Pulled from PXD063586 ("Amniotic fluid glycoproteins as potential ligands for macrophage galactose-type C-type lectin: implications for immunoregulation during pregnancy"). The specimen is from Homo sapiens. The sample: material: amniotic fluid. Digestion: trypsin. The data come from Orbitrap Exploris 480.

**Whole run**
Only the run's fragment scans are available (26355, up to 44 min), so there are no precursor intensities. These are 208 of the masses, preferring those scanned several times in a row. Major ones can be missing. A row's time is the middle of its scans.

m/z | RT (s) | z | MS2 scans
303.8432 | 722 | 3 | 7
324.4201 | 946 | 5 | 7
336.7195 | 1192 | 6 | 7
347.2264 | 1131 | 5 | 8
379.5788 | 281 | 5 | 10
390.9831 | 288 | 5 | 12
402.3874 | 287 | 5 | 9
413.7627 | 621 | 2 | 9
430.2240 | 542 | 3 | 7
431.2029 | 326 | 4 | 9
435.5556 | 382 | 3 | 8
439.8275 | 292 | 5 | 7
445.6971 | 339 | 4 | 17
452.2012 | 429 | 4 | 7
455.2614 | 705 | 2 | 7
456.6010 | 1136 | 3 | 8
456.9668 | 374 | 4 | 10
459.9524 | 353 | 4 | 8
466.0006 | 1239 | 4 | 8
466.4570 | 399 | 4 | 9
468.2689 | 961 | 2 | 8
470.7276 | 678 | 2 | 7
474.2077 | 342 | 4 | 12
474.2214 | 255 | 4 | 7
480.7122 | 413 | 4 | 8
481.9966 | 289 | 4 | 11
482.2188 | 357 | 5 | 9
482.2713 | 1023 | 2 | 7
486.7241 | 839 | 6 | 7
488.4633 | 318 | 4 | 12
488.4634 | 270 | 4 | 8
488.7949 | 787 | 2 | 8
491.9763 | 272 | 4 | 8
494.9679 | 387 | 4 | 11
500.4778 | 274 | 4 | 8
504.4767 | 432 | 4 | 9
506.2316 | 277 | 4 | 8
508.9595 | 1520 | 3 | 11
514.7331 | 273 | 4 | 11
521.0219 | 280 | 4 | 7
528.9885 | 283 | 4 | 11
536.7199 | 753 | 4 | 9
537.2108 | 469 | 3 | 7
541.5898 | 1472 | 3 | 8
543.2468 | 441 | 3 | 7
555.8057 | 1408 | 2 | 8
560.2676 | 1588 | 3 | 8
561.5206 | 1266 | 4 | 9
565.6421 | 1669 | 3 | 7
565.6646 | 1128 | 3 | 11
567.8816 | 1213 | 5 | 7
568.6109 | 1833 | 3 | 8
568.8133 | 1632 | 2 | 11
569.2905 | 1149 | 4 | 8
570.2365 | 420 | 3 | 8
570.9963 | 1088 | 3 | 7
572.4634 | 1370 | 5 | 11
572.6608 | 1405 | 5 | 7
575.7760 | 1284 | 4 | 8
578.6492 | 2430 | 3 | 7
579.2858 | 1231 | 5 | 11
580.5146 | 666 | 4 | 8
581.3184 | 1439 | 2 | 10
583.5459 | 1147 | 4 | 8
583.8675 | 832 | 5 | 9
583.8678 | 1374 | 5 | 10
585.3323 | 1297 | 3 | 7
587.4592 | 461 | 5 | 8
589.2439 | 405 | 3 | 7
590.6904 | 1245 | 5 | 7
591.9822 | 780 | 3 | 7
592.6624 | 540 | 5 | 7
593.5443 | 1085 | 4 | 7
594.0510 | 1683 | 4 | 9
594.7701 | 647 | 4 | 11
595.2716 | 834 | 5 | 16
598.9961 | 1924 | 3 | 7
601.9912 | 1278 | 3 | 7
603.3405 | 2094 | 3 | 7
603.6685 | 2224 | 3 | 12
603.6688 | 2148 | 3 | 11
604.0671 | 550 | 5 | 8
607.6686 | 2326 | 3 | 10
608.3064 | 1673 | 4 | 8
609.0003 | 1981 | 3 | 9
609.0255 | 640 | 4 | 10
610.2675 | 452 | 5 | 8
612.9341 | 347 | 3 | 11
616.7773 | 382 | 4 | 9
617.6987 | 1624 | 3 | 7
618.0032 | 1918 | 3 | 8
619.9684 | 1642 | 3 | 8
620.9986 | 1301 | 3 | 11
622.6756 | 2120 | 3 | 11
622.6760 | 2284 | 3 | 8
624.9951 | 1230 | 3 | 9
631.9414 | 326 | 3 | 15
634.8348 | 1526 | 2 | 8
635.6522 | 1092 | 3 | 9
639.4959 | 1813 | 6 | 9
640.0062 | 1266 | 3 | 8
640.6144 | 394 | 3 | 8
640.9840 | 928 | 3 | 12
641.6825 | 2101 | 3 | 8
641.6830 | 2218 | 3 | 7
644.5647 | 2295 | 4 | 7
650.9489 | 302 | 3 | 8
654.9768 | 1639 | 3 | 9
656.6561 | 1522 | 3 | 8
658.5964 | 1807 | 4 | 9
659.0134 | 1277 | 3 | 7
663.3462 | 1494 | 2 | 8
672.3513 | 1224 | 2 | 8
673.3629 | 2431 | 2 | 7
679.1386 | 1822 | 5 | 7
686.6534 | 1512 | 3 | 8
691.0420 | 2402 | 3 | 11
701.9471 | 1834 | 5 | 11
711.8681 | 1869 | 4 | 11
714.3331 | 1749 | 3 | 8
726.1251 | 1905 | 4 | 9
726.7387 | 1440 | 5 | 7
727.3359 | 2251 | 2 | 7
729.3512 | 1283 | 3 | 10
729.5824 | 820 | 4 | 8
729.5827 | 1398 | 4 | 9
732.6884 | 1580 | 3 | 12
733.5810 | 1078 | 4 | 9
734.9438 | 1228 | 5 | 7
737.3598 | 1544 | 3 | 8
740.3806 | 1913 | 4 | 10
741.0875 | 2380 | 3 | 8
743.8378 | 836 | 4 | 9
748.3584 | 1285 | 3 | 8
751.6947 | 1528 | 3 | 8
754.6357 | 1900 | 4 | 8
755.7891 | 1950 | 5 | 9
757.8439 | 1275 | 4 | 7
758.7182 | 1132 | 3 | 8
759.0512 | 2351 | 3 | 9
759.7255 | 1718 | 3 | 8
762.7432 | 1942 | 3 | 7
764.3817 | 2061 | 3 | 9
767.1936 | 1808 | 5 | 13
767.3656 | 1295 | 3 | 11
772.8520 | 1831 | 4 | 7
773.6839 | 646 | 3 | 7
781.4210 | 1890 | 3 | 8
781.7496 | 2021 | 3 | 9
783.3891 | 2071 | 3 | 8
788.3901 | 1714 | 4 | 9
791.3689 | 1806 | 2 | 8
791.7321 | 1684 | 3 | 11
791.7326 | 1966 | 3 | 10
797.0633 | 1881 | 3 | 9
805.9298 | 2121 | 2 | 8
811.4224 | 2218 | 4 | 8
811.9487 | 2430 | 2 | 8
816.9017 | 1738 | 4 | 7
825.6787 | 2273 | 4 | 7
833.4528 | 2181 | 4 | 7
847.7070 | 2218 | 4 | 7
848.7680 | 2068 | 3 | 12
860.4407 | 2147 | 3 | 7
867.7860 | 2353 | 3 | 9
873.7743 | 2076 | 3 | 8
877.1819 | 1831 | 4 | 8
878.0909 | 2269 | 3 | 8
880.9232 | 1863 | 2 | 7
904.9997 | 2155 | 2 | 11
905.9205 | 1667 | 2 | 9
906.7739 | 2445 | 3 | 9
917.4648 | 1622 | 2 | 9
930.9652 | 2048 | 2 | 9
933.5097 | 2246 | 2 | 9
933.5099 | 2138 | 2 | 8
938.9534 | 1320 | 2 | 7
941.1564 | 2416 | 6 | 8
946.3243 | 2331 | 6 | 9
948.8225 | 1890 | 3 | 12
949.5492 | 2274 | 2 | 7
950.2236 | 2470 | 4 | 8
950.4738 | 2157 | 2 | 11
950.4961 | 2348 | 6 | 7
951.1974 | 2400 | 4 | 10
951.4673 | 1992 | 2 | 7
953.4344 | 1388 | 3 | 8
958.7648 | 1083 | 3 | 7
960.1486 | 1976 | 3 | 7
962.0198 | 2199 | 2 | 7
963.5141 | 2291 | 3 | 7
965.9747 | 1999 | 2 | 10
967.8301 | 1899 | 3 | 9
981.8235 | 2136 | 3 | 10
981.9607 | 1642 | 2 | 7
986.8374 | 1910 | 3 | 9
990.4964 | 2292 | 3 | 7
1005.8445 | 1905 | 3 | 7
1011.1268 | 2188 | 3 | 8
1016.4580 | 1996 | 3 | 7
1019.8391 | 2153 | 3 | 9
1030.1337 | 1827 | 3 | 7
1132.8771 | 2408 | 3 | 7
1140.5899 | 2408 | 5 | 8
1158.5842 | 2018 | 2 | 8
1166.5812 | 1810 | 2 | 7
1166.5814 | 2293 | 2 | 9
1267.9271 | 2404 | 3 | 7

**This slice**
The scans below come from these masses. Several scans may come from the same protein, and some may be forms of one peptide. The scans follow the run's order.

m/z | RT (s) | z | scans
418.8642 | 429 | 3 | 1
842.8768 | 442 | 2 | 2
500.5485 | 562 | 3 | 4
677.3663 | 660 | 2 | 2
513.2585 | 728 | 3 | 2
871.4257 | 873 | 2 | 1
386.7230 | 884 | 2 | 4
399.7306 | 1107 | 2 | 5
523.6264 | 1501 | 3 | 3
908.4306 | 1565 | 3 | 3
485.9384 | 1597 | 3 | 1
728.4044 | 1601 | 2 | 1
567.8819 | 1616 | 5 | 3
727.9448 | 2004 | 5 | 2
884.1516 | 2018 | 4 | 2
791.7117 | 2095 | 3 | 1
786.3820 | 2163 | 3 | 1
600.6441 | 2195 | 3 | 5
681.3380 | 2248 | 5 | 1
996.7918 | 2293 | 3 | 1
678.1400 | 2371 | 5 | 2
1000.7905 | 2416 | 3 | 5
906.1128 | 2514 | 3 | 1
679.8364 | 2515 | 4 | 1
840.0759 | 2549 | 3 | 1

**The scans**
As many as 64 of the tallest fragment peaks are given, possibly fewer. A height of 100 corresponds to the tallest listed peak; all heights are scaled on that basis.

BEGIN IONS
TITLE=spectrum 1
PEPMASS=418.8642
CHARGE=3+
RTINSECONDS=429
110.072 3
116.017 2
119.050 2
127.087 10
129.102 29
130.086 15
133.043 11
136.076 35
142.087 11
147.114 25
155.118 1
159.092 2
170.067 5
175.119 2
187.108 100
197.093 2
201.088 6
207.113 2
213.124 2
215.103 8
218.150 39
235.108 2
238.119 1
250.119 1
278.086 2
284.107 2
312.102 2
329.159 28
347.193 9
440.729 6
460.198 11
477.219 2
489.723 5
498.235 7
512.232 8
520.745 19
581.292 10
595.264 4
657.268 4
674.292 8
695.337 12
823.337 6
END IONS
Proposed sequence: DVC(+57.02)K(+57.02)NYAEAK
Conf.: good, 90%
Protein: Albumin (ALB, P02768)
Ions assigned:
mz,ion
129.102,y1-H2O
130.086,y1-NH3
133.043,imm. C(cam)
136.076,imm. Y
147.114,y1
187.108,a2
197.093,b2-H2O
201.088,internal AE
207.113,internal YA-CO
215.103,b2
218.150,y2
235.108,internal YA
347.193,y3
440.729,y7(2+)
460.198,internal C(+57.02)K(+57.02)N
512.232,y8-NH3(2+)
520.745,y8(2+)
581.292,y5
657.268,b5-NH3
674.292,b5
695.337,y6

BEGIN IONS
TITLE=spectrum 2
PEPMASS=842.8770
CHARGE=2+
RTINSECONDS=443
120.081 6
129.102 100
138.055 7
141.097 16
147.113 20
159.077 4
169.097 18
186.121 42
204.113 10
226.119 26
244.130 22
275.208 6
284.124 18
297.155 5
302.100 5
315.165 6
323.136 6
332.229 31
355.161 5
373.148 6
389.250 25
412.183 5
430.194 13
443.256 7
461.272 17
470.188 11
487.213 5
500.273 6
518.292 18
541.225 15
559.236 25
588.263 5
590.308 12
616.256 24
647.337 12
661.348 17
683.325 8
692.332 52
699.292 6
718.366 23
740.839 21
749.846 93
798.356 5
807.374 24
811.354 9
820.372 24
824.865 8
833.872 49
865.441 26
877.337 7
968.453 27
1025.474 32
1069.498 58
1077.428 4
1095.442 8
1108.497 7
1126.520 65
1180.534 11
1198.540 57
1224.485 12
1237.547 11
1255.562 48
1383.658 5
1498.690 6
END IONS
Proposed sequence: ADDKETC(+57.02)FAE(+57.02)EGKK
Conf.: speculative, 35%
Competing matches: ADDK(+57.02)ETC(+57.02)FAEEGKK [speculative, 10%]; ADDKE(+57.02)TC(+57.02)FAEEGKK [speculative, 5%]
Protein: Albumin (ALB, P02768), if the peptide is right
Ions assigned (first sequence):
mz,ion
120.081,imm. F
129.102,y1-H2O
147.113,y1
159.077,a2
244.130,internal DK
275.208,y2
297.155,internal EGK-H2O
302.100,b3
315.165,internal EGK
332.229,y3
412.183,b4-H2O
430.194,b4
461.272,y4
541.225,b5-H2O
559.236,b5
647.337,y5
683.325,y11-H2O(2+)
692.332,y11(2+)
740.839,y12-H2O(2+)
749.846,y12(2+)
798.356,y13-H2O(2+)
833.872,parent-H2O(2+)
865.441,y7
1025.474,y8
1126.520,y9
1224.485,b10
1237.547,y10-H2O
1255.562,y10
1383.658,y11
1498.690,y12

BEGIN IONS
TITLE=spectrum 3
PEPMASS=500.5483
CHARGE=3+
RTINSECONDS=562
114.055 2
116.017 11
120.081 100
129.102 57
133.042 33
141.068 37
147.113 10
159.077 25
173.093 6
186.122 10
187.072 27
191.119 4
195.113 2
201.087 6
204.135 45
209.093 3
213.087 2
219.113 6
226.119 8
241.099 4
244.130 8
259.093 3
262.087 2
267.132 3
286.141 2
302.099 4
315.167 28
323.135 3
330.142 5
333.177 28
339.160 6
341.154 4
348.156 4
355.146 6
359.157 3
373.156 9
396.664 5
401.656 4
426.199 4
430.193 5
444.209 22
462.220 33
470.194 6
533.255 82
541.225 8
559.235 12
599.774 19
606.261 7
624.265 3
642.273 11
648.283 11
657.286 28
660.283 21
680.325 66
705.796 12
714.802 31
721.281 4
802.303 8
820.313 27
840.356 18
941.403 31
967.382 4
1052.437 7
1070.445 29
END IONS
Proposed sequence: ADDKETC(+57.02)FAEEGK
Conf.: firm, 99%
Protein: Albumin (ALB, P02768)
Ions assigned:
mz,ion
120.081,imm. F
129.102,y1-H2O
133.042,imm. C(cam)
147.113,y1
159.077,a2
173.093,internal AE-CO
186.122,y2-H2O
187.072,b2
191.119,internal FA-CO
201.087,internal AE
204.135,y2
219.113,internal FA
244.130,internal DK
259.093,internal EE
262.087,internal TC(+57.02)
267.132,y5(2+)
302.099,b3
315.167,y3-H2O
330.142,internal FAE-H2O
333.177,y3
348.156,internal FAE
359.157,internal DDK
401.656,b7-H2O(2+)
430.193,b4
444.209,y4-H2O
462.220,y4
533.255,y5
541.225,b5-H2O
559.235,b5
599.774,y10(2+)
642.273,b6-H2O
648.283,y11-H2O(2+)
657.286,y11(2+)
660.283,b6
680.325,y6
705.796,y12-H2O(2+)
714.802,y12(2+)
802.303,b7-H2O
820.313,b7
840.356,y7
941.403,y8
967.382,b8
1052.437,y9-H2O
1070.445,y9

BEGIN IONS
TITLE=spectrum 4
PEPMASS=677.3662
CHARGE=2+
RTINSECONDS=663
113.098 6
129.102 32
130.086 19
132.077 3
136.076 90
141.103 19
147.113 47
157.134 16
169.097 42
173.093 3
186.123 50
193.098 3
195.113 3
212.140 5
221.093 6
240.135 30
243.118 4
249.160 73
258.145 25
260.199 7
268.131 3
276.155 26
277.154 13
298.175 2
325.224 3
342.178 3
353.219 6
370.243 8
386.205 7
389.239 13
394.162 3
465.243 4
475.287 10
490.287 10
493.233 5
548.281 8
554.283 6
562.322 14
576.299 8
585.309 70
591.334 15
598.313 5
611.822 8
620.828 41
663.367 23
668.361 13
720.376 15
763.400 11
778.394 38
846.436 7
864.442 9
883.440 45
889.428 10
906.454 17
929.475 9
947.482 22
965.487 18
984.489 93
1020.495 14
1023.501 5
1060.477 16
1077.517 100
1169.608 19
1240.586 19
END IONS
Proposed sequence: LAK(+57.02)TYETTLEK
Conf.: good, 90%
Protein: Albumin (ALB, P02768)
Ions assigned:
mz,ion
129.102,y1-H2O
130.086,y1-NH3
136.076,imm. Y
147.113,y1
157.134,a2
258.145,y2-H2O
276.155,y2
353.219,b3-NH3
370.243,b3
389.239,y3
394.162,internal TYE
490.287,y4
576.299,y9-H2O(2+)
585.309,y9(2+)
591.334,y5
611.822,y10-H2O(2+)
620.828,y10(2+)
668.361,parent-H2O(2+)
720.376,y6
763.400,b6
846.436,b7-H2O
864.442,b7
883.440,y7
947.482,b8-H2O
965.487,b8
984.489,y8
1169.608,y9

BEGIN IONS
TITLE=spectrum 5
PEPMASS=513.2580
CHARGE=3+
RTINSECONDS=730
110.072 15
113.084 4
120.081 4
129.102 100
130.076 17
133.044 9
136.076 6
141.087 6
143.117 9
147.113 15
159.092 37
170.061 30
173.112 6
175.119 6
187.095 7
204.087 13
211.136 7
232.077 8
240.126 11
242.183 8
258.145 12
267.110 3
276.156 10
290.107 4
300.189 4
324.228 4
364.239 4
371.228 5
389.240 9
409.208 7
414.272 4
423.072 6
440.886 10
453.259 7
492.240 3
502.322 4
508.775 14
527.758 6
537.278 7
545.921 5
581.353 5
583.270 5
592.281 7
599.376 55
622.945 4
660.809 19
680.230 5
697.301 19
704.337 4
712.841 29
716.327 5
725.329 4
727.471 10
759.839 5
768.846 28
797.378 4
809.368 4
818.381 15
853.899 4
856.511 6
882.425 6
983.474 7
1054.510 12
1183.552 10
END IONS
Proposed sequence: LKEC(+47.98)C(+57.02)EKPLLEK
Conf.: good, 90%
Protein: Albumin (ALB, P02768)
Ions assigned:
mz,ion
113.084,b2-NH3(2+)
129.102,y1-H2O
133.044,imm. C(cam)
147.113,y1
242.183,b2
258.145,y2-H2O
276.156,y2
300.189,y5(2+)
324.228,internal PLL
364.239,y6(2+)
371.228,b3
389.240,y3
502.322,y4
508.775,y8(2+)
599.376,y5
712.841,y11(2+)
727.471,y6
856.511,y7

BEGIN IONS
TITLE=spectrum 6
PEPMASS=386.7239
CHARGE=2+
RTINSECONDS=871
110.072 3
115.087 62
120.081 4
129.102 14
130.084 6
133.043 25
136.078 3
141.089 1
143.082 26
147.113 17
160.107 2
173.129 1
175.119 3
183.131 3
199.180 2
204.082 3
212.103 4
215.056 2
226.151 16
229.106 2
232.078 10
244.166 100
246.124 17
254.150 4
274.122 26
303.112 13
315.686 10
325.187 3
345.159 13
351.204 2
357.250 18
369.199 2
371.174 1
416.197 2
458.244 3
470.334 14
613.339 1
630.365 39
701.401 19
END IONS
Proposed sequence: AAC(+57.02)LLPK
Conf.: firm, 99%
Protein: Albumin (ALB, P02768)
Ions assigned:
mz,ion
115.087,a2
129.102,y1-H2O
133.043,imm. C(cam)
143.082,b2
147.113,y1
244.166,y2
274.122,internal C(+57.02)L
303.112,b3
315.686,y5(2+)
345.159,internal AC(+57.02)L
351.204,y6(2+)
357.250,y3
416.197,b4
458.244,internal AC(+57.02)LL
470.334,y4
613.339,y5-NH3
630.365,y5
701.401,y6

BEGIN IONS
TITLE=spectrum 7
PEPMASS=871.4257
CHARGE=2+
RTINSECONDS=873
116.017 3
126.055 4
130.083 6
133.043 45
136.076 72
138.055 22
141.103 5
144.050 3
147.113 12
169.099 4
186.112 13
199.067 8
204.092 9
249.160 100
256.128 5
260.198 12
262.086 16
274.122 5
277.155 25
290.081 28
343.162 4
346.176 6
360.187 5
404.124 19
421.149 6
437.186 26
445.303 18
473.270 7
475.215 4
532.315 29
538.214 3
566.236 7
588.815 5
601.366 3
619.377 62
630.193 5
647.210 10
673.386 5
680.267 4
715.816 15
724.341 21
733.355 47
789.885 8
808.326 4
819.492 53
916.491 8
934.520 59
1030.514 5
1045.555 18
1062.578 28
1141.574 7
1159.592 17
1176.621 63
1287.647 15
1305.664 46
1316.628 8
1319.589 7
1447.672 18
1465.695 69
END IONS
Proposed sequence: YIC(+57.02)ENQDSISSK(+57.02)LK
Conf.: fair, 70%
Protein: Albumin (ALB, P02768), if the peptide is right
Ions assigned:
mz,ion
133.043,imm. C(cam)
136.076,imm. Y
147.113,y1
249.160,a2
260.198,y2
262.086,internal C(+57.02)E-CO
274.122,internal IC(+57.02)
277.155,b2
290.081,internal C(+57.02)E
360.187,internal SSK(+57.02)
404.124,internal C(+57.02)EN
437.186,b3
473.270,internal ISSK(+57.02)
588.815,y10(2+)
601.366,y5-H2O
619.377,y5
680.267,b5
724.341,y12-H2O(2+)
733.355,y12(2+)
808.326,b6
819.492,y7
934.520,y8
1045.555,y9-NH3
1062.578,y9
1159.592,y10-NH3
1176.621,y10
1287.647,y11-H2O
1305.664,y11
1447.672,y12-H2O
1465.695,y12

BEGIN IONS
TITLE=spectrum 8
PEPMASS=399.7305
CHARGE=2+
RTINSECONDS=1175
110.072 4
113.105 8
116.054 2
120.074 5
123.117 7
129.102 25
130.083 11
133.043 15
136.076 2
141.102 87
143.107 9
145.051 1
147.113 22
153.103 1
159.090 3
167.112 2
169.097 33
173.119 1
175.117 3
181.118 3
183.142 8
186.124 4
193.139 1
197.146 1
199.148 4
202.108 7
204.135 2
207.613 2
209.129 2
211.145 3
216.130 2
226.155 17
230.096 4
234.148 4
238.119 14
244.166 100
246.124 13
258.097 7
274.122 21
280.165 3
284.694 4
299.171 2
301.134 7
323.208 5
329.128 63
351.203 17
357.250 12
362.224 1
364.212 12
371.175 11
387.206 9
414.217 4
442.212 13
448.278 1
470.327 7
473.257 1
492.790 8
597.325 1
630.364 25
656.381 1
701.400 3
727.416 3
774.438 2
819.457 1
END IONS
Against scan 6, the neutral mass is about 26.01 Da heavier. Recurring here: scan 6's y1, y2, y3, y5, y6 and y6(2+). Shifted by that mass: that scan's b2 to 169.097, b3 to 329.128, b4 to 442.212.
Proposed sequence: (+26.02)-AAC(+57.02)LLPK
Conf.: good, 90%
Protein: Albumin (ALB, P02768)
Ions assigned:
mz,ion
129.102,y1-H2O
133.043,imm. C(cam)
141.102,a2
147.113,y1
169.097,b2
211.145,internal LP
226.155,y2-H2O
244.166,y2
274.122,internal C(+57.02)L
301.134,a3
329.128,b3
351.203,y6(2+)
357.250,y3
387.206,internal C(+57.02)LL
414.217,a4
442.212,b4
630.364,y5
701.400,y6

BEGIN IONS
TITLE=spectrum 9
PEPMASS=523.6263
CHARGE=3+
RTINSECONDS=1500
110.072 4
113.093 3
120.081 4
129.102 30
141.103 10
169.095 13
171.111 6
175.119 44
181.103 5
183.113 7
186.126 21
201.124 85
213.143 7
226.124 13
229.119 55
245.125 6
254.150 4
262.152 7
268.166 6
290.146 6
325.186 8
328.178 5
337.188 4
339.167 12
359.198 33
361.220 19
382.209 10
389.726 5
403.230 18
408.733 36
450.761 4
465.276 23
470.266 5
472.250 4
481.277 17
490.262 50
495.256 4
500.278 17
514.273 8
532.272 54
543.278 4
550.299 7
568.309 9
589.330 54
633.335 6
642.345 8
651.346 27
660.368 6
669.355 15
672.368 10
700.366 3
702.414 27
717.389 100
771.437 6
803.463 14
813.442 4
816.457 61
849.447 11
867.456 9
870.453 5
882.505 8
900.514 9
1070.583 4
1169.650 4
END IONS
Proposed sequence: (+57.02)-VPQVSTPTLVEVSR
Conf.: fair, 70%
Protein: Albumin (ALB, P02768), if the peptide is right
Ions assigned:
mz,ion
129.102,a1
175.119,y1
245.125,y2-NH3
254.150,b2
262.152,y2
325.186,internal PQV
361.220,y3
382.209,b3
450.761,y8(2+)
472.250,y4-H2O
481.277,b4
490.262,y4
550.299,b5-H2O
568.309,b5
589.330,y5
651.346,b6-H2O
669.355,b6
702.414,y6
803.463,y7
849.447,b8-H2O
867.456,b8
882.505,y8-H2O
900.514,y8
1070.583,y10-H2O
1169.650,y11-H2O

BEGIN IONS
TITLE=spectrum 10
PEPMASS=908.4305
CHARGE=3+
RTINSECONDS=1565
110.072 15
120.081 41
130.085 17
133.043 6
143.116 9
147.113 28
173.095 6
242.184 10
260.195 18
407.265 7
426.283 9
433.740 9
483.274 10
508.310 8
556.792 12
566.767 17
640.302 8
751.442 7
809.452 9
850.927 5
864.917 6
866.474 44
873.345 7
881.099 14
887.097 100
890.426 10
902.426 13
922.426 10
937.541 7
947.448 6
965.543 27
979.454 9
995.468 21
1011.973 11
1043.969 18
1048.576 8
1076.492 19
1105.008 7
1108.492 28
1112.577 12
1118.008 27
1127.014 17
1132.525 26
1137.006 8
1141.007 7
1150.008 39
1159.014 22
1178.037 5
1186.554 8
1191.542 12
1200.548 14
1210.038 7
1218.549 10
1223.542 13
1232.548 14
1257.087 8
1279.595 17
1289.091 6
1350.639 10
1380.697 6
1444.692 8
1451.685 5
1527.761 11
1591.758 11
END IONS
Proposed sequence: (+57.02)-LVRPEVDVM(+15.99)C(+57.02)TAFHDNEETFLK
Conf.: tentative, 55%
Protein: Albumin (ALB, P02768), if the peptide is right
Ions assigned:
mz,ion
110.072,imm. H
120.081,imm. F
130.085,y1-NH3
133.043,imm. C(cam)
143.116,a1
147.113,y1
242.184,a2
260.195,y2
407.265,y3
426.283,b3
433.740,b7(2+)
483.274,b8(2+)
508.310,y4
556.792,b9(2+)
566.767,y9(2+)
640.302,y10(2+)
751.442,b6
864.917,b14(2+)
866.474,b7
887.097,parent-CH4SO(3+)
902.426,parent-H2O(3+)
922.426,b15(2+)
937.541,a8
965.543,b8
979.454,b16(2+)
995.468,y8
1043.969,b17(2+)
1048.576,b9-CH4SO
1108.492,b18(2+)
1112.577,b9
1132.525,y9
1150.008,b19-H2O(2+)
1159.014,b19(2+)
1218.549,y20-H2O(2+)
1223.542,b20-H2O(2+)
1232.548,b20(2+)
1279.595,y10
1289.091,b21(2+)
1350.639,y11
1380.697,b12-CH4SO
1444.692,b12
1451.685,y12
1527.761,b13-CH4SO
1591.758,b13

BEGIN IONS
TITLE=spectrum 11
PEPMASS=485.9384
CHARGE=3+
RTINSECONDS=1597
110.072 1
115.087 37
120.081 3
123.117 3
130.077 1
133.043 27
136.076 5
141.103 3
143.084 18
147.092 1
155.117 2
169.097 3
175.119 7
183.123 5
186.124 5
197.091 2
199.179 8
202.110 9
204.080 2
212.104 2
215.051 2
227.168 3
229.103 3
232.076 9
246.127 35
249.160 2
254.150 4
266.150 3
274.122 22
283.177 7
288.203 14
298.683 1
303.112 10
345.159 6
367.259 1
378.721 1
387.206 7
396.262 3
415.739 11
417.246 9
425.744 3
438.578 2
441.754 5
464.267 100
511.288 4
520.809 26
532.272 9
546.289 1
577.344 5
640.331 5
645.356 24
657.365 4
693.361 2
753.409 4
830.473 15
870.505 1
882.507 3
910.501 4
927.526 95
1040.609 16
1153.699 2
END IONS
Against scan 6, this peptide measures about 683.36 Da heavier. Recurring here: scan 6's b3. Moved by the same mass, divided by the ion's charge: scan 6's y1 to 830.473 (y6 here), y2 to 927.526 (y7 here), y3 to 1040.609 (y8 here), y4 to 1153.699 (y9 here), y5(2+) to 657.365 (y10(2+) here).
Proposed sequence: AAC(+57.02)LLPK(+57.02)LDELR
Conf.: good, 90%
Protein: Albumin (ALB, P02768)
Ions assigned:
mz,ion
115.087,a2
133.043,imm. C(cam)
175.119,y1
204.080,internal AC(+57.02)-CO
232.076,internal AC(+57.02)
246.127,internal C(+57.02)L-CO
274.122,internal C(+57.02)L
283.177,internal PK(+57.02)
288.203,y2
303.112,b3
345.159,internal AC(+57.02)L
387.206,internal C(+57.02)LL
396.262,internal LPK(+57.02)
415.739,y6(2+)
417.246,y3
438.578,y10(3+)
464.267,y7(2+)
511.288,internal PK(+57.02)LD
520.809,y8(2+)
532.272,y4
640.331,internal PK(+57.02)LDE
645.356,y5
657.365,y10(2+)
753.409,internal PK(+57.02)LDEL
830.473,y6
910.501,y7-NH3
927.526,y7
1040.609,y8
1153.699,y9

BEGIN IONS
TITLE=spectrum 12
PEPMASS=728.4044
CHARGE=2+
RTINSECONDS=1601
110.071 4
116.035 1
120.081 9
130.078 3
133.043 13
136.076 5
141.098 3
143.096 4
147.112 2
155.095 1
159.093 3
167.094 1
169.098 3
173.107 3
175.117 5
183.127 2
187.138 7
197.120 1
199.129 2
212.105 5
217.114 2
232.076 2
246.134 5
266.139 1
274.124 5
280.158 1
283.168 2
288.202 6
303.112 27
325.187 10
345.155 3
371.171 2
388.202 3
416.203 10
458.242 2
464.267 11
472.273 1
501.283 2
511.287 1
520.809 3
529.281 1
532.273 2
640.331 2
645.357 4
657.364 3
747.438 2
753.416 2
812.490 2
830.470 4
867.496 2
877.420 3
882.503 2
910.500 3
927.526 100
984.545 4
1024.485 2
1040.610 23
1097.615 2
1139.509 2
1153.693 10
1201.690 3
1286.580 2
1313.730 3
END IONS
The same neutral mass as scan 11, at another charge and at about the same time. Recurring here: that scan's y5, y6, y7, y7(2+), y8, y8(2+), y9 and y10(2+).
Proposed sequence: AAC(+57.02)LLPK(+57.02)LDELR
Conf.: good, 90%
Protein: Albumin (ALB, P02768)
Ions assigned:
mz,ion
133.043,imm. C(cam)
175.117,y1
232.076,internal AC(+57.02)
274.124,internal C(+57.02)L
288.202,y2
303.112,b3
458.242,internal AC(+57.02)LL
464.267,y7(2+)
501.283,a5
511.287,internal PK(+57.02)LD
520.809,y8(2+)
529.281,b5
532.273,y4
640.331,internal PK(+57.02)LDE
645.357,y5
657.364,y10(2+)
753.416,internal PK(+57.02)LDEL
830.470,y6
910.500,y7-NH3
927.526,y7
1040.610,y8
1153.693,y9
1313.730,y10

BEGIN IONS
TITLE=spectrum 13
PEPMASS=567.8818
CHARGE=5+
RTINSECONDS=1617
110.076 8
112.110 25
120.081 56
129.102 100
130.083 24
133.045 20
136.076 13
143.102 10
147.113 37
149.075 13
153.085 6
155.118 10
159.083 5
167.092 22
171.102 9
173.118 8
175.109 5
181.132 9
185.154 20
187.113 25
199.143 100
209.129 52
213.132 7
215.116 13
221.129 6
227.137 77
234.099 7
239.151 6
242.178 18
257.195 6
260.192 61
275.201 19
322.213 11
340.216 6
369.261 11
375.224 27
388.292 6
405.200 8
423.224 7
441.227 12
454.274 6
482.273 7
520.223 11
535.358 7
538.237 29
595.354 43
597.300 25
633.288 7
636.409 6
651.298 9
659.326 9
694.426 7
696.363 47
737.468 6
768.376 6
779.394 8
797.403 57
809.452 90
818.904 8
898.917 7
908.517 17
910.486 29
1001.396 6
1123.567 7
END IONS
Proposed sequence: LVRPEVDVMC(+57.02)TAFH(+57.02)DNEETFLKK
Conf.: fair, 65%
Protein: Albumin (ALB, P02768), if the peptide is right
Ions assigned:
mz,ion
120.081,imm. F
129.102,y1-H2O
147.113,y1
257.195,y2-H2O
369.261,b3
388.292,y3
482.273,internal VRPE
535.358,y4
595.354,b5
636.409,y5
659.326,y10(2+)
694.426,b6
768.376,y12(2+)
809.452,b7
818.904,y13(2+)
898.917,y14(2+)
908.517,b8
1123.567,y9

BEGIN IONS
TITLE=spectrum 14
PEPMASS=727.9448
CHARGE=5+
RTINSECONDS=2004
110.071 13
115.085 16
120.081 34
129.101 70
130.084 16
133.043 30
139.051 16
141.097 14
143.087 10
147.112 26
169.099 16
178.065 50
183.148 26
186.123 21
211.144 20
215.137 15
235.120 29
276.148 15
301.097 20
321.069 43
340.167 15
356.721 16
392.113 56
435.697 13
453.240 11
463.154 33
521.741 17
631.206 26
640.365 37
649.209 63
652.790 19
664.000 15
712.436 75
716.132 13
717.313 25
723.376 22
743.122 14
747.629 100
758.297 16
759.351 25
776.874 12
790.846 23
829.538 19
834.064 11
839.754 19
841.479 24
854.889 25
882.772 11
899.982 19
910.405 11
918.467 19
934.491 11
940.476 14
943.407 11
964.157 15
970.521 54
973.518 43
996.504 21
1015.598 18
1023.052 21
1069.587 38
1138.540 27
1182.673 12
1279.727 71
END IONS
Proposed sequence: C(+57.02)C(+57.02)AAADPH(+57.02)EC(+57.02)YAKVFDEFKPLVEEPQNLIK
Conf.: speculative, 20%
Competing matches: C(+57.02)C(+57.02)AAADPHEC(+57.02)YAK(+57.02)VFDEFKPLVEEPQNLIK [speculative, 15%]; C(+57.02)C(+57.02)AAADPHE(+57.02)C(+57.02)YAKVFDEFKPLVEEPQNLIK [speculative, 5%]
Protein: Albumin (ALB, P02768), if the peptide is right
Ions assigned (first sequence):
mz,ion
110.071,imm. H
120.081,imm. F
129.101,y1-H2O
133.043,a1
147.112,y1
183.148,internal PL-CO
211.144,internal PL
321.069,b2
356.721,y6(2+)
640.365,y11(2+)
649.209,b6
712.436,y6
841.479,y7
899.982,y15(2+)
964.157,y23(3+)
970.521,y8
973.518,y16(2+)
996.504,y24(3+)
1023.052,y17(2+)
1069.587,y9
1182.673,y10
1279.727,y11

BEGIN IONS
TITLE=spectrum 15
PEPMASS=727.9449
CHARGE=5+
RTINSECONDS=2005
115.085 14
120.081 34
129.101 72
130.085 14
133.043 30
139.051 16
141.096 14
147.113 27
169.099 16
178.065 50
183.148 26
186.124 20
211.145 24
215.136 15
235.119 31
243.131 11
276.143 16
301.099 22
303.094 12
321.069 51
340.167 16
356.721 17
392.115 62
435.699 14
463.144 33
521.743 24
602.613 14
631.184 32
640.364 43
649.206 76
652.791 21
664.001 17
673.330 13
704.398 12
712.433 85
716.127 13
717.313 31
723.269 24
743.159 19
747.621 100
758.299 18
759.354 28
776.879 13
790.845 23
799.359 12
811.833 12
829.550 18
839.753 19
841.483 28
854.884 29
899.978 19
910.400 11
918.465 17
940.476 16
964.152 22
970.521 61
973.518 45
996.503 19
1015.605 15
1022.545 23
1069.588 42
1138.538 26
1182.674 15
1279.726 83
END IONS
Proposed sequence: C(+57.02)C(+57.02)AAADPH(+57.02)EC(+57.02)YAKVFDEFKPLVEEPQNLIK
Conf.: speculative, 15%
Competing matches: C(+57.02)C(+57.02)AAADPHEC(+57.02)YAK(+57.02)VFDEFKPLVEEPQNLIK [speculative, 15%]; C(+57.02)C(+57.02)AAADPHE(+57.02)C(+57.02)YAKVFDEFKPLVEEPQNLIK [speculative, 5%]
Protein: Albumin (ALB, P02768), if the peptide is right
Ions assigned (first sequence):
mz,ion
120.081,imm. F
129.101,y1-H2O
130.085,y1-NH3
133.043,a1
147.113,y1
183.148,internal PL-CO
211.145,internal PL
321.069,b2
356.721,y6(2+)
463.144,b4
640.364,y11(2+)
649.206,b6
712.433,y6
841.483,y7
899.978,y15(2+)
964.152,y23(3+)
970.521,y8
973.518,y16(2+)
996.503,y24(3+)
1069.588,y9
1182.674,y10
1279.726,y11

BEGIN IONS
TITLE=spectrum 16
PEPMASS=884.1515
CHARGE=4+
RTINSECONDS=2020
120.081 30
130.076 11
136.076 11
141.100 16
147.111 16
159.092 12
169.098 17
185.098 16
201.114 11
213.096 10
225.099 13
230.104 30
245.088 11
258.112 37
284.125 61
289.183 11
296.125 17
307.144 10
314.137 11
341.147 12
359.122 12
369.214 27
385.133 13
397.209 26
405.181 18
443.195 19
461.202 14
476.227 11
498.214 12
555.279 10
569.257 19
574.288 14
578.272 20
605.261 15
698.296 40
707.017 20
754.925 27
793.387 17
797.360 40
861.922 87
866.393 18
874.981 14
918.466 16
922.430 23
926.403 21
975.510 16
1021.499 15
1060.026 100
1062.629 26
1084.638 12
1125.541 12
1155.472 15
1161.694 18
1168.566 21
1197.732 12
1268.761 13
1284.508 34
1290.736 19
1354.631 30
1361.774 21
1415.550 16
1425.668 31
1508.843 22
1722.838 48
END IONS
Proposed sequence: SHC(+57.02)IAEVENDEMPADLPSLAADFVESK(+57.02)DVC(+57.02)K
Conf.: tentative, 60%
Competing matches: SHC(+57.02)IAEVENDEMPADLPSLAADFVESKD(+57.02)VC(+57.02)K [speculative, 10%]
Protein: Albumin (ALB, P02768), if the peptide is right
Ions assigned (first sequence):
mz,ion
120.081,imm. F
147.111,y1
169.098,internal PA
225.099,b2
284.125,internal PAD
307.144,y2
359.122,internal END
369.214,internal PSLA
385.133,b3
397.209,internal PADL
498.214,b4
555.279,internal PSLAAD
698.296,b6
707.017,y19(3+)
793.387,y6
797.360,b7
861.922,y15(2+)
918.466,y16(2+)
922.430,y7
926.403,b8
1021.499,y8
1060.026,y19(2+)
1125.541,y20(2+)
1155.472,b10
1168.566,y9
1284.508,b11
1354.631,y11
1415.550,b12
1425.668,y12
1722.838,y15

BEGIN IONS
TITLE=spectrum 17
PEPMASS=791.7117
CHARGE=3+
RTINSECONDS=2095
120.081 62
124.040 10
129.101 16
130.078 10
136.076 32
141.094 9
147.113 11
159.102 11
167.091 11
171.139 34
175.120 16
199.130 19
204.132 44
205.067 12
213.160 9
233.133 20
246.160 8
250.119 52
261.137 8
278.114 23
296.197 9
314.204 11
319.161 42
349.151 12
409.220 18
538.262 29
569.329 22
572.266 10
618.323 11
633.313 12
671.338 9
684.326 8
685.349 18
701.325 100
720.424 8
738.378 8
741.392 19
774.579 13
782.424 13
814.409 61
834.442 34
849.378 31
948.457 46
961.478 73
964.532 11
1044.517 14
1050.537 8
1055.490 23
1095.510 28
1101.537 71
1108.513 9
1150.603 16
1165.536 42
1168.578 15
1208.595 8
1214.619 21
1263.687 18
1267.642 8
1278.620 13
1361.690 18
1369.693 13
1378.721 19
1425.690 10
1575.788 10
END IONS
Proposed sequence: NYAEAK(+57.02)DVFLGM(+15.99)FLYEYAR
Conf.: tentative, 50%
Competing matches: NYAE(+57.02)AKDVFLGM(+15.99)FLYEYAR [speculative, 15%]; NYAEAKD(+57.02)VFLGM(+15.99)FLYEYAR [speculative, 10%]
Protein: Albumin (ALB, P02768), if the peptide is right
Ions assigned (first sequence):
mz,ion
120.081,imm. F
136.076,imm. Y
175.120,y1
246.160,y2
250.119,a2
278.114,b2
349.151,b3
409.220,y3
538.262,y4
633.313,b11(2+)
701.325,y5
814.409,y6
849.378,b7
961.478,y7
1044.517,y8-CH4SO
1055.490,b17-H2O(2+)
1095.510,b9
1101.537,y9-CH4SO
1108.513,y8
1165.536,y9
1208.595,b10
1214.619,y10-CH4SO
1278.620,y10
1361.690,y11-CH4SO
1425.690,y11
1575.788,y13-CH4SO

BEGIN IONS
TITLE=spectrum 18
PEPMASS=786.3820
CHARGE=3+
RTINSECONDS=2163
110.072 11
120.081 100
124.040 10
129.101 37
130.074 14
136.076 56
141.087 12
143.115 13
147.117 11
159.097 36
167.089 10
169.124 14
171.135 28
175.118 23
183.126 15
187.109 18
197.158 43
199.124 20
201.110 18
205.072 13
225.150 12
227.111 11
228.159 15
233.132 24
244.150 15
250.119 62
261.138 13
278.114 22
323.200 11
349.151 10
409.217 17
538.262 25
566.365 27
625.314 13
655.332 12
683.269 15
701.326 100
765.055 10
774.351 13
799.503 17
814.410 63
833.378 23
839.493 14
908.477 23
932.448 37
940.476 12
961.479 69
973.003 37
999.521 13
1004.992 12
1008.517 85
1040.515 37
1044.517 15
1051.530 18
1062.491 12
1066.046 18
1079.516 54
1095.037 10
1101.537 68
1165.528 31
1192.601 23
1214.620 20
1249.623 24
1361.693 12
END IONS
Proposed sequence: NYAEAK(+57.02)DVFLGMFLYEYAR
Conf.: tentative, 45%
Competing matches: NYAEAKDVFLGM(+57.02)FLYEYAR [speculative, 15%]; NYAEAKD(+57.02)VFLGMFLYEYAR [speculative, 10%]
Protein: Albumin (ALB, P02768), if the peptide is right
Ions assigned (first sequence):
mz,ion
120.081,imm. F
136.076,imm. Y
175.118,y1
250.119,a2
278.114,b2
349.151,b3
409.217,y3
538.262,y4
701.326,y5
814.410,y6
940.476,y15(2+)
961.479,y7
1004.992,y16(2+)
1040.515,y17(2+)

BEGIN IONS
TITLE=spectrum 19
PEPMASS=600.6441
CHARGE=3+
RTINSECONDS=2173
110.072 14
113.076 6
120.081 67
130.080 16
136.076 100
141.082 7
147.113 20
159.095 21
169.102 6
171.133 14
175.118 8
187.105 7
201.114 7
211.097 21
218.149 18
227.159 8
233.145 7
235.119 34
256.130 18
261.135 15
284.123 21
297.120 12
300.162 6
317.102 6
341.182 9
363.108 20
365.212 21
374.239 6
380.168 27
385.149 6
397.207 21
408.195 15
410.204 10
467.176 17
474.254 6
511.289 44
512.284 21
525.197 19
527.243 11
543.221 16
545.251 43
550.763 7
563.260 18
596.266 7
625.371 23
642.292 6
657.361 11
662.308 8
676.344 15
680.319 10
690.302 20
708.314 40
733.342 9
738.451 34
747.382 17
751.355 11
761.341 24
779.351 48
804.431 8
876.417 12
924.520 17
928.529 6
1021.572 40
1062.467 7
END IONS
Proposed sequence: HPYFYAPE(+57.02)LLFFAK
Conf.: good, 90%
Protein: Albumin (ALB, P02768)
Ions assigned:
mz,ion
110.072,imm. H
120.081,imm. F
136.076,imm. Y
147.113,y1
218.149,y2
235.119,b2
256.130,internal PE(+57.02)-CO
284.123,internal PE(+57.02)
380.168,b3-H2O
397.207,internal PE(+57.02)L
408.195,internal PYF
511.289,y8(2+)
512.284,y4
527.243,b4-H2O
545.251,b4
625.371,y5
642.292,internal PYFYA
657.361,internal PE(+57.02)LLF
680.319,a5
690.302,b5-H2O
708.314,b5
738.451,y6
751.355,a6
761.341,b6-H2O
779.351,b6
804.431,internal PE(+57.02)LLFF
924.520,y7
1021.572,y8
1062.467,b8

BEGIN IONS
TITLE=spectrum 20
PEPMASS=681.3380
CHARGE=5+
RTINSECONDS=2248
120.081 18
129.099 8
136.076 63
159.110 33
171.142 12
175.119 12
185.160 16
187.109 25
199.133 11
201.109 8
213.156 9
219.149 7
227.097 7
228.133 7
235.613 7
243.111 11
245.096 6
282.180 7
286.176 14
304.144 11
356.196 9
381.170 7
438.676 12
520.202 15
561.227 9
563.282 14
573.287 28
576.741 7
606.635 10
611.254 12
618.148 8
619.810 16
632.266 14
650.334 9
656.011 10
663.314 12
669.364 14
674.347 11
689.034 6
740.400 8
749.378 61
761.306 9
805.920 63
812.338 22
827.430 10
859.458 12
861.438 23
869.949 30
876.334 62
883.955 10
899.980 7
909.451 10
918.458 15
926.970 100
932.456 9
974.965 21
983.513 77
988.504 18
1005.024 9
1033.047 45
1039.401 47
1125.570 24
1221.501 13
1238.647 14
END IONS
Proposed sequence: RM(+15.99)PC(+57.02)AEDYLSVVLNQLC(+57.02)VLHEK(+57.02)TPVSDR
Conf.: good, 85%
Protein: Albumin (ALB, P02768)
Ions assigned:
mz,ion
136.076,imm. Y
175.119,y1
187.109,internal SV
228.133,internal LN
245.096,internal M(+15.99)P
286.176,internal SVV
304.144,b2
356.196,internal LNQ
520.202,b8(2+)
561.227,b4
563.282,y9(2+)
576.741,b9(2+)
611.254,b10-H2O(2+)
632.266,b5
656.011,y16(3+)
669.364,y11(2+)
674.347,y6
689.034,y17(3+)
749.378,y12(2+)
761.306,b6
805.920,y13(2+)
812.338,b7-CH4SO
859.458,y7
861.438,y14-NH3(2+)
869.949,y14(2+)
876.334,b7
918.458,y15-NH3(2+)
926.970,y15(2+)
983.513,y16(2+)
988.504,y8
1033.047,y17(2+)
1039.401,b8
1125.570,y9
1221.501,b10-H2O
1238.647,y10

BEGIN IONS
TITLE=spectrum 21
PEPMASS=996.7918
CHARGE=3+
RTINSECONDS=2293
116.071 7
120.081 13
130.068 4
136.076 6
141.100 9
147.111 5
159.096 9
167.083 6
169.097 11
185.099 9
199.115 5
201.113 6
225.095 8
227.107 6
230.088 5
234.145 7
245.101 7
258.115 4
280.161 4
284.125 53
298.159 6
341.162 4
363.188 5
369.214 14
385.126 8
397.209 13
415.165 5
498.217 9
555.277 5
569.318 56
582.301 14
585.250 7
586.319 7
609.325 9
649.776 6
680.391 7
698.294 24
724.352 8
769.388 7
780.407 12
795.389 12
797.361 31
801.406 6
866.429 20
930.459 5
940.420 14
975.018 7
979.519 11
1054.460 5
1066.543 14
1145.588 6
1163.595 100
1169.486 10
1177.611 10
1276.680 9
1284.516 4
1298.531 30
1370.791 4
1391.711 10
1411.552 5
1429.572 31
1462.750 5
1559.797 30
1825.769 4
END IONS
Proposed sequence: SHC(+57.02)IAEVE(+14.02)NDEMPADLPSLAADFVESK
Conf.: good, 90%
Protein: Albumin (ALB, P02768)
Ions assigned:
mz,ion
120.081,imm. F
147.111,y1
169.097,internal PA
225.095,b2
234.145,y2
284.125,internal PAD
363.188,y3
369.214,internal PSLA
385.126,b3
397.209,internal PADL
415.165,internal MPAD
498.217,b4
555.277,internal PSLAAD
582.301,y11(2+)
585.250,b10(2+)
609.325,y5
649.776,b11(2+)
698.294,b6
724.352,y6
780.407,y15(2+)
795.389,y7
797.361,b7
866.429,y8
940.420,b8
979.519,y9
1054.460,b9
1066.543,y10
1145.588,y11-H2O
1163.595,y11
1169.486,b10
1276.680,y12
1298.531,b11
1391.711,y13
1411.552,b12-H2O
1429.572,b12
1462.750,y14
1559.797,y15
1825.769,b16

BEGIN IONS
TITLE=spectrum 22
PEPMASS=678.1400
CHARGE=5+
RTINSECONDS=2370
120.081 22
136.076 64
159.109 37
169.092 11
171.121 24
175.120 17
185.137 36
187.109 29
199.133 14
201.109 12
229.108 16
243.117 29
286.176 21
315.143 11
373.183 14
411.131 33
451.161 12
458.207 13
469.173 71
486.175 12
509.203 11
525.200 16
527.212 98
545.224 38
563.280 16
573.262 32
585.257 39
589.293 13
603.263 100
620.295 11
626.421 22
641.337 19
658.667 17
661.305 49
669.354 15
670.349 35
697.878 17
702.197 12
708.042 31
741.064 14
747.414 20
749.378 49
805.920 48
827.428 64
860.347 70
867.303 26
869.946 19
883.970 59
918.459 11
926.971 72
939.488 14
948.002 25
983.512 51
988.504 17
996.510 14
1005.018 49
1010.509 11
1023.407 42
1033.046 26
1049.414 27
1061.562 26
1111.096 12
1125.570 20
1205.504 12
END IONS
Proposed sequence: RMPC(+57.02)AEDYLSVVLNQLC(+57.02)VLHEK(+57.02)TPVSDR
Conf.: speculative, 25%
Competing matches: RMPC(+57.02)AEDYLSVVLNQLC(+57.02)VLHE(+57.02)KTPVSDR [speculative, 5%]; RMPC(+57.02)AEDYLSVVLNQLC(+57.02)VLHEKTPVSD(+57.02)R [speculative, 5%]
Protein: Albumin (ALB, P02768), if the peptide is right
Ions assigned (first sequence):
mz,ion
136.076,imm. Y
175.120,y1
187.109,internal SV
286.176,internal SVV
527.212,b4-H2O
545.224,b4
563.280,y9(2+)
603.263,b10-H2O(2+)
669.354,y11(2+)
749.378,y12(2+)
805.920,y13(2+)
860.347,b7
869.946,y14(2+)
918.459,y15-NH3(2+)
926.971,y15(2+)
983.512,y16(2+)
988.504,y8
1023.407,b8
1033.046,y17(2+)
1125.570,y9
1205.504,b10-H2O

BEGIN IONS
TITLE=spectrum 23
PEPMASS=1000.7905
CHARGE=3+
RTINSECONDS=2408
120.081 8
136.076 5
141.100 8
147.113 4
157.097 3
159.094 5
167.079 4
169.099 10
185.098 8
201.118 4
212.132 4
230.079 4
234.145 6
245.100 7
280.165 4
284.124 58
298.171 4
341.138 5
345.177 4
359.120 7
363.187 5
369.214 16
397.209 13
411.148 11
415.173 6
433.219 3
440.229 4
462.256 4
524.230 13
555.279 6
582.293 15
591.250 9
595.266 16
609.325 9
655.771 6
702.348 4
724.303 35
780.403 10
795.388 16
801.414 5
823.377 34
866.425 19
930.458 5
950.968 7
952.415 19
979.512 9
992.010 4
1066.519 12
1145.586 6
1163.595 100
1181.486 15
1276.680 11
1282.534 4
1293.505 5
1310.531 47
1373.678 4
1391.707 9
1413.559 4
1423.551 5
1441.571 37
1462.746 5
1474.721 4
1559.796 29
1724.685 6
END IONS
Compared with scan 21, this peptide measures about 12.00 Da heavier. Recurring here: scan 21's y8, y9, y11, y12, y13, y14, y15 and y15(2+). Shifted by that mass, divided by the ion's charge: scan 21's b8 to 952.415, b10 to 1181.486, b10(2+) to 591.250, b11 to 1310.531, b11(2+) to 655.771.
Proposed sequence: (+26.02)-SHC(+57.02)IAEVENDEMPADLPSLAADFVESK
Conf.: good, 85%
Protein: Albumin (ALB, P02768)
Ions assigned:
mz,ion
120.081,imm. F
147.113,y1
169.099,internal PA
230.079,internal ND
234.145,y2
284.124,internal PAD
345.177,y3-H2O
359.120,internal END
363.187,y3
369.214,internal PSLA
397.209,internal PADL
411.148,b3
462.256,y4
524.230,b4
555.279,internal PSLAAD
591.250,b10(2+)
595.266,b5
609.325,y5
655.771,b11(2+)
724.303,b6
780.403,y15(2+)
795.388,y7
823.377,b7
866.425,y8
952.415,b8
979.512,y9
1145.586,y11-H2O
1163.595,y11
1181.486,b10
1276.680,y12
1282.534,a11
1293.505,b11-NH3
1310.531,b11
1391.707,y13
1423.551,b12-H2O
1441.571,b12
1462.746,y14
1559.796,y15
1724.685,b15

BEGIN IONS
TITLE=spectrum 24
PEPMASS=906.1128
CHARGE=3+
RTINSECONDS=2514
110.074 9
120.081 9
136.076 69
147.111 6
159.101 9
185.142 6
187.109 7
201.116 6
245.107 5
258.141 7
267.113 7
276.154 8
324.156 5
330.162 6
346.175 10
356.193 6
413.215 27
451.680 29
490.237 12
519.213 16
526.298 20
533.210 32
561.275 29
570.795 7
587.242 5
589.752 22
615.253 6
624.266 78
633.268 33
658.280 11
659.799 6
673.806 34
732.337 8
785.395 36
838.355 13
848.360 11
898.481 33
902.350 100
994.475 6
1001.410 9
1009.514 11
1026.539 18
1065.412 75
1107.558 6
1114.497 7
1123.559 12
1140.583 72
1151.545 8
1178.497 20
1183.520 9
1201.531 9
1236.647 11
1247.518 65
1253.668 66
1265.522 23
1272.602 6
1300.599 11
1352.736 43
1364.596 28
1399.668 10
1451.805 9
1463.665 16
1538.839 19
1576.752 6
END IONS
Proposed sequence: (+26.02)-RM(+15.99)PC(+57.02)AEDYLSVVLNQLC(+57.02)VLHEK
Conf.: fair, 75%
Protein: Albumin (ALB, P02768), if the peptide is right
Ions assigned:
mz,ion
136.076,imm. Y
147.111,y1
187.109,internal SV
276.154,y2
330.162,b2
356.193,internal LNQ
413.215,y3
451.680,b7(2+)
526.298,y4
533.210,b8(2+)
570.795,y9(2+)
587.242,b4
589.752,b9(2+)
624.266,b10-H2O(2+)
633.268,b10(2+)
658.280,b5
732.337,b12(2+)
785.395,y6
838.355,b7-CH4SO
898.481,y7
902.350,b7
1001.410,b8-CH4SO
1009.514,y8-NH3
1026.539,y8
1065.412,b8
1114.497,b9-CH4SO
1123.559,y9-NH3
1140.583,y9
1178.497,b9
1201.531,b10-CH4SO
1236.647,y10-NH3
1247.518,b10-H2O
1253.668,y10
1265.522,b10
1300.599,b11-CH4SO
1352.736,y11
1364.596,b11
1399.668,b12-CH4SO
1451.805,y12
1463.665,b12
1538.839,y13
1576.752,b13

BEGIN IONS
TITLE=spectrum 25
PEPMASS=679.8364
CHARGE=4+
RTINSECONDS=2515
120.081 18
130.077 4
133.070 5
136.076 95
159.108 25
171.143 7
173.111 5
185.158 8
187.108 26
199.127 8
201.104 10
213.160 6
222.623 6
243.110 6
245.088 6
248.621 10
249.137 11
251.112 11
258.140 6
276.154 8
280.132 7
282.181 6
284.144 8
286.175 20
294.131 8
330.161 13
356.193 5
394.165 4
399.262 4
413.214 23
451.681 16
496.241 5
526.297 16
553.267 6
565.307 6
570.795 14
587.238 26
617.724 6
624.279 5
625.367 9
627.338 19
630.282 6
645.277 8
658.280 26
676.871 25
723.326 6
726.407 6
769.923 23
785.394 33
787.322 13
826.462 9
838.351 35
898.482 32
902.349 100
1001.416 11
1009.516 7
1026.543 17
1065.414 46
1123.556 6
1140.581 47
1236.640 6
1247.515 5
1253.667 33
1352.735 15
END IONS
Proposed sequence: (+26.02)-RM(+15.99)PC(+57.02)AEDYLSVVLNQLC(+57.02)VLHEK
Conf.: good, 85%
Protein: Albumin (ALB, P02768)
Ions assigned:
mz,ion
136.076,imm. Y
187.108,internal SV
213.160,internal VL
243.110,internal NQ
276.154,y2
286.175,internal SVV
330.161,b2
356.193,internal LNQ
394.165,b6(2+)
399.262,internal LSVV
413.214,y3
451.681,b7(2+)
526.297,y4
570.795,y9(2+)
587.238,b4
625.367,y5
627.338,y10(2+)
630.282,a5
658.280,b5
676.871,y11(2+)
723.326,b12-H2O(2+)
726.407,y12(2+)
769.923,y13(2+)
785.394,y6
787.322,b6
826.462,y14(2+)
838.351,b7-CH4SO
898.482,y7
902.349,b7
1001.416,b8-CH4SO
1009.516,y8-NH3
1026.543,y8
1065.414,b8
1123.556,y9-NH3
1140.581,y9
1236.640,y10-NH3
1247.515,b10-H2O
1253.667,y10
1352.735,y11

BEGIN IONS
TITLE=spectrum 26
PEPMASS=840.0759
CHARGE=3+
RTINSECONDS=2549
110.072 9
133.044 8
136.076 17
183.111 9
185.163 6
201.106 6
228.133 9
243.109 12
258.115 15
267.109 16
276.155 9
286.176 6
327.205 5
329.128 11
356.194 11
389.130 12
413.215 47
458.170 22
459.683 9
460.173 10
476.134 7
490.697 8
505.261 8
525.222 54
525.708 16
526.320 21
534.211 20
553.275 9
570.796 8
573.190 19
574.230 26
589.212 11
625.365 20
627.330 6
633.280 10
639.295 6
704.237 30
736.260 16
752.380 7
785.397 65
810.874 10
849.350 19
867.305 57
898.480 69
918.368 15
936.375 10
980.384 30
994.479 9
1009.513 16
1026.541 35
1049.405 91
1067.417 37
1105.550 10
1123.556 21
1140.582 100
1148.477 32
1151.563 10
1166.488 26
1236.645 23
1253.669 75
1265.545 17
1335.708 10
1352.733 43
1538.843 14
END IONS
Proposed sequence: PMC(+57.02)AEDYLSVVLNQLC(+57.02)VLHEK
Conf.: tentative, 50%
Competing matches: MPC(+57.02)AEDYLSVVLNQLC(+57.02)VLHEK [speculative, 20%]
Ions assigned (first sequence):
mz,ion
110.072,imm. H
133.044,imm. C(cam)
136.076,imm. Y
201.106,a2
228.133,internal LN
243.109,internal NQ
267.109,internal HE
276.155,y2
286.176,internal SVV
327.205,internal VLN
356.194,internal LNQ
389.130,b3
413.215,y3
460.173,b4
505.261,y8-NH3(2+)
570.796,y9(2+)
589.212,b5
625.365,y5
627.330,y10(2+)
704.237,b6
785.397,y6
867.305,b7
898.480,y7
980.384,b8
1009.513,y8-NH3
1026.541,y8
1049.405,b9-H2O
1067.417,b9
1123.556,y9-NH3
1140.582,y9
1148.477,b10-H2O
1166.488,b10
1236.645,y10-NH3
1253.669,y10
1265.545,b11
1335.708,y11-NH3
1352.733,y11
1538.843,y13

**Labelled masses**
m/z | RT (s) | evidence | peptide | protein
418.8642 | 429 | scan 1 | DVC(+57.02)K(+57.02)NYAEAK | ALB
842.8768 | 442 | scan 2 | ADDKETC(+57.02)FAE(+57.02)EGKK (only a guess) | ALB, if the peptide is right
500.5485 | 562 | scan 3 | ADDKETC(+57.02)FAEEGK | ALB
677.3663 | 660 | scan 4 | LAK(+57.02)TYETTLEK | ALB
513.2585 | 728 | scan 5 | LKEC(+47.98)C(+57.02)EKPLLEK | ALB
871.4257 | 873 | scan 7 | YIC(+57.02)ENQDSISSK(+57.02)LK (uncertain) | ALB, if the peptide is right
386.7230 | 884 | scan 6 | AAC(+57.02)LLPK | ALB
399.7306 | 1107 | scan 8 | (+26.02)-AAC(+57.02)LLPK | ALB
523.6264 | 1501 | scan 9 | (+57.02)-VPQVSTPTLVEVSR (uncertain) | ALB, if the peptide is right
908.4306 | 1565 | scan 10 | (+57.02)-LVRPEVDVM(+15.99)C(+57.02)TAFHDNEETFLK (uncertain) | ALB, if the peptide is right
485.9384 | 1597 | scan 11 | AAC(+57.02)LLPK(+57.02)LDELR | ALB
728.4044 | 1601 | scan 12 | AAC(+57.02)LLPK(+57.02)LDELR | ALB
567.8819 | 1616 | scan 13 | LVRPEVDVMC(+57.02)TAFH(+57.02)DNEETFLKK (uncertain) | ALB, if the peptide is right
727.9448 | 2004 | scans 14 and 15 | C(+57.02)C(+57.02)AAADPH(+57.02)EC(+57.02)YAKVFDEFKPLVEEPQNLIK (only a guess) | ALB, if the peptide is right
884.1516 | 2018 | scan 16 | SHC(+57.02)IAEVENDEMPADLPSLAADFVESK(+57.02)DVC(+57.02)K (uncertain) | ALB, if the peptide is right
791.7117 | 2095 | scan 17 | NYAEAK(+57.02)DVFLGM(+15.99)FLYEYAR (uncertain) | ALB, if the peptide is right
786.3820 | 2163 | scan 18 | NYAEAK(+57.02)DVFLGMFLYEYAR (only a guess) | ALB, if the peptide is right
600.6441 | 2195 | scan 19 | HPYFYAPE(+57.02)LLFFAK | ALB
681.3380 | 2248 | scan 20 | RM(+15.99)PC(+57.02)AEDYLSVVLNQLC(+57.02)VLHEK(+57.02)TPVSDR | ALB
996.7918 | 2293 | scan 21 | SHC(+57.02)IAEVE(+14.02)NDEMPADLPSLAADFVESK | ALB
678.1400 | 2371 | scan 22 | RMPC(+57.02)AEDYLSVVLNQLC(+57.02)VLHEK(+57.02)TPVSDR (only a guess) | ALB, if the peptide is right
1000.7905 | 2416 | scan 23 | (+26.02)-SHC(+57.02)IAEVENDEMPADLPSLAADFVESK | ALB
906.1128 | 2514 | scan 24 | (+26.02)-RM(+15.99)PC(+57.02)AEDYLSVVLNQLC(+57.02)VLHEK (uncertain) | ALB, if the peptide is right
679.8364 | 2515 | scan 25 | (+26.02)-RM(+15.99)PC(+57.02)AEDYLSVVLNQLC(+57.02)VLHEK | ALB
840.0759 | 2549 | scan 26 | PMC(+57.02)AEDYLSVVLNQLC(+57.02)VLHEK (uncertain) | -

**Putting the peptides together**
- Scans 1, 3, 4, 5, 6, 8, 11, 12, 19, 20, 21, 23 and 25: 10 peptides of Albumin (ALB, P02768). These scans cover residues 170-183, 199-210, 299-347, 373-383, 469-496 and 585-597 of its 609 residues. Scans 2, 7, 9, 10, 13, 14, 15, 16, 17, 18, 22 and 24 may belong here too.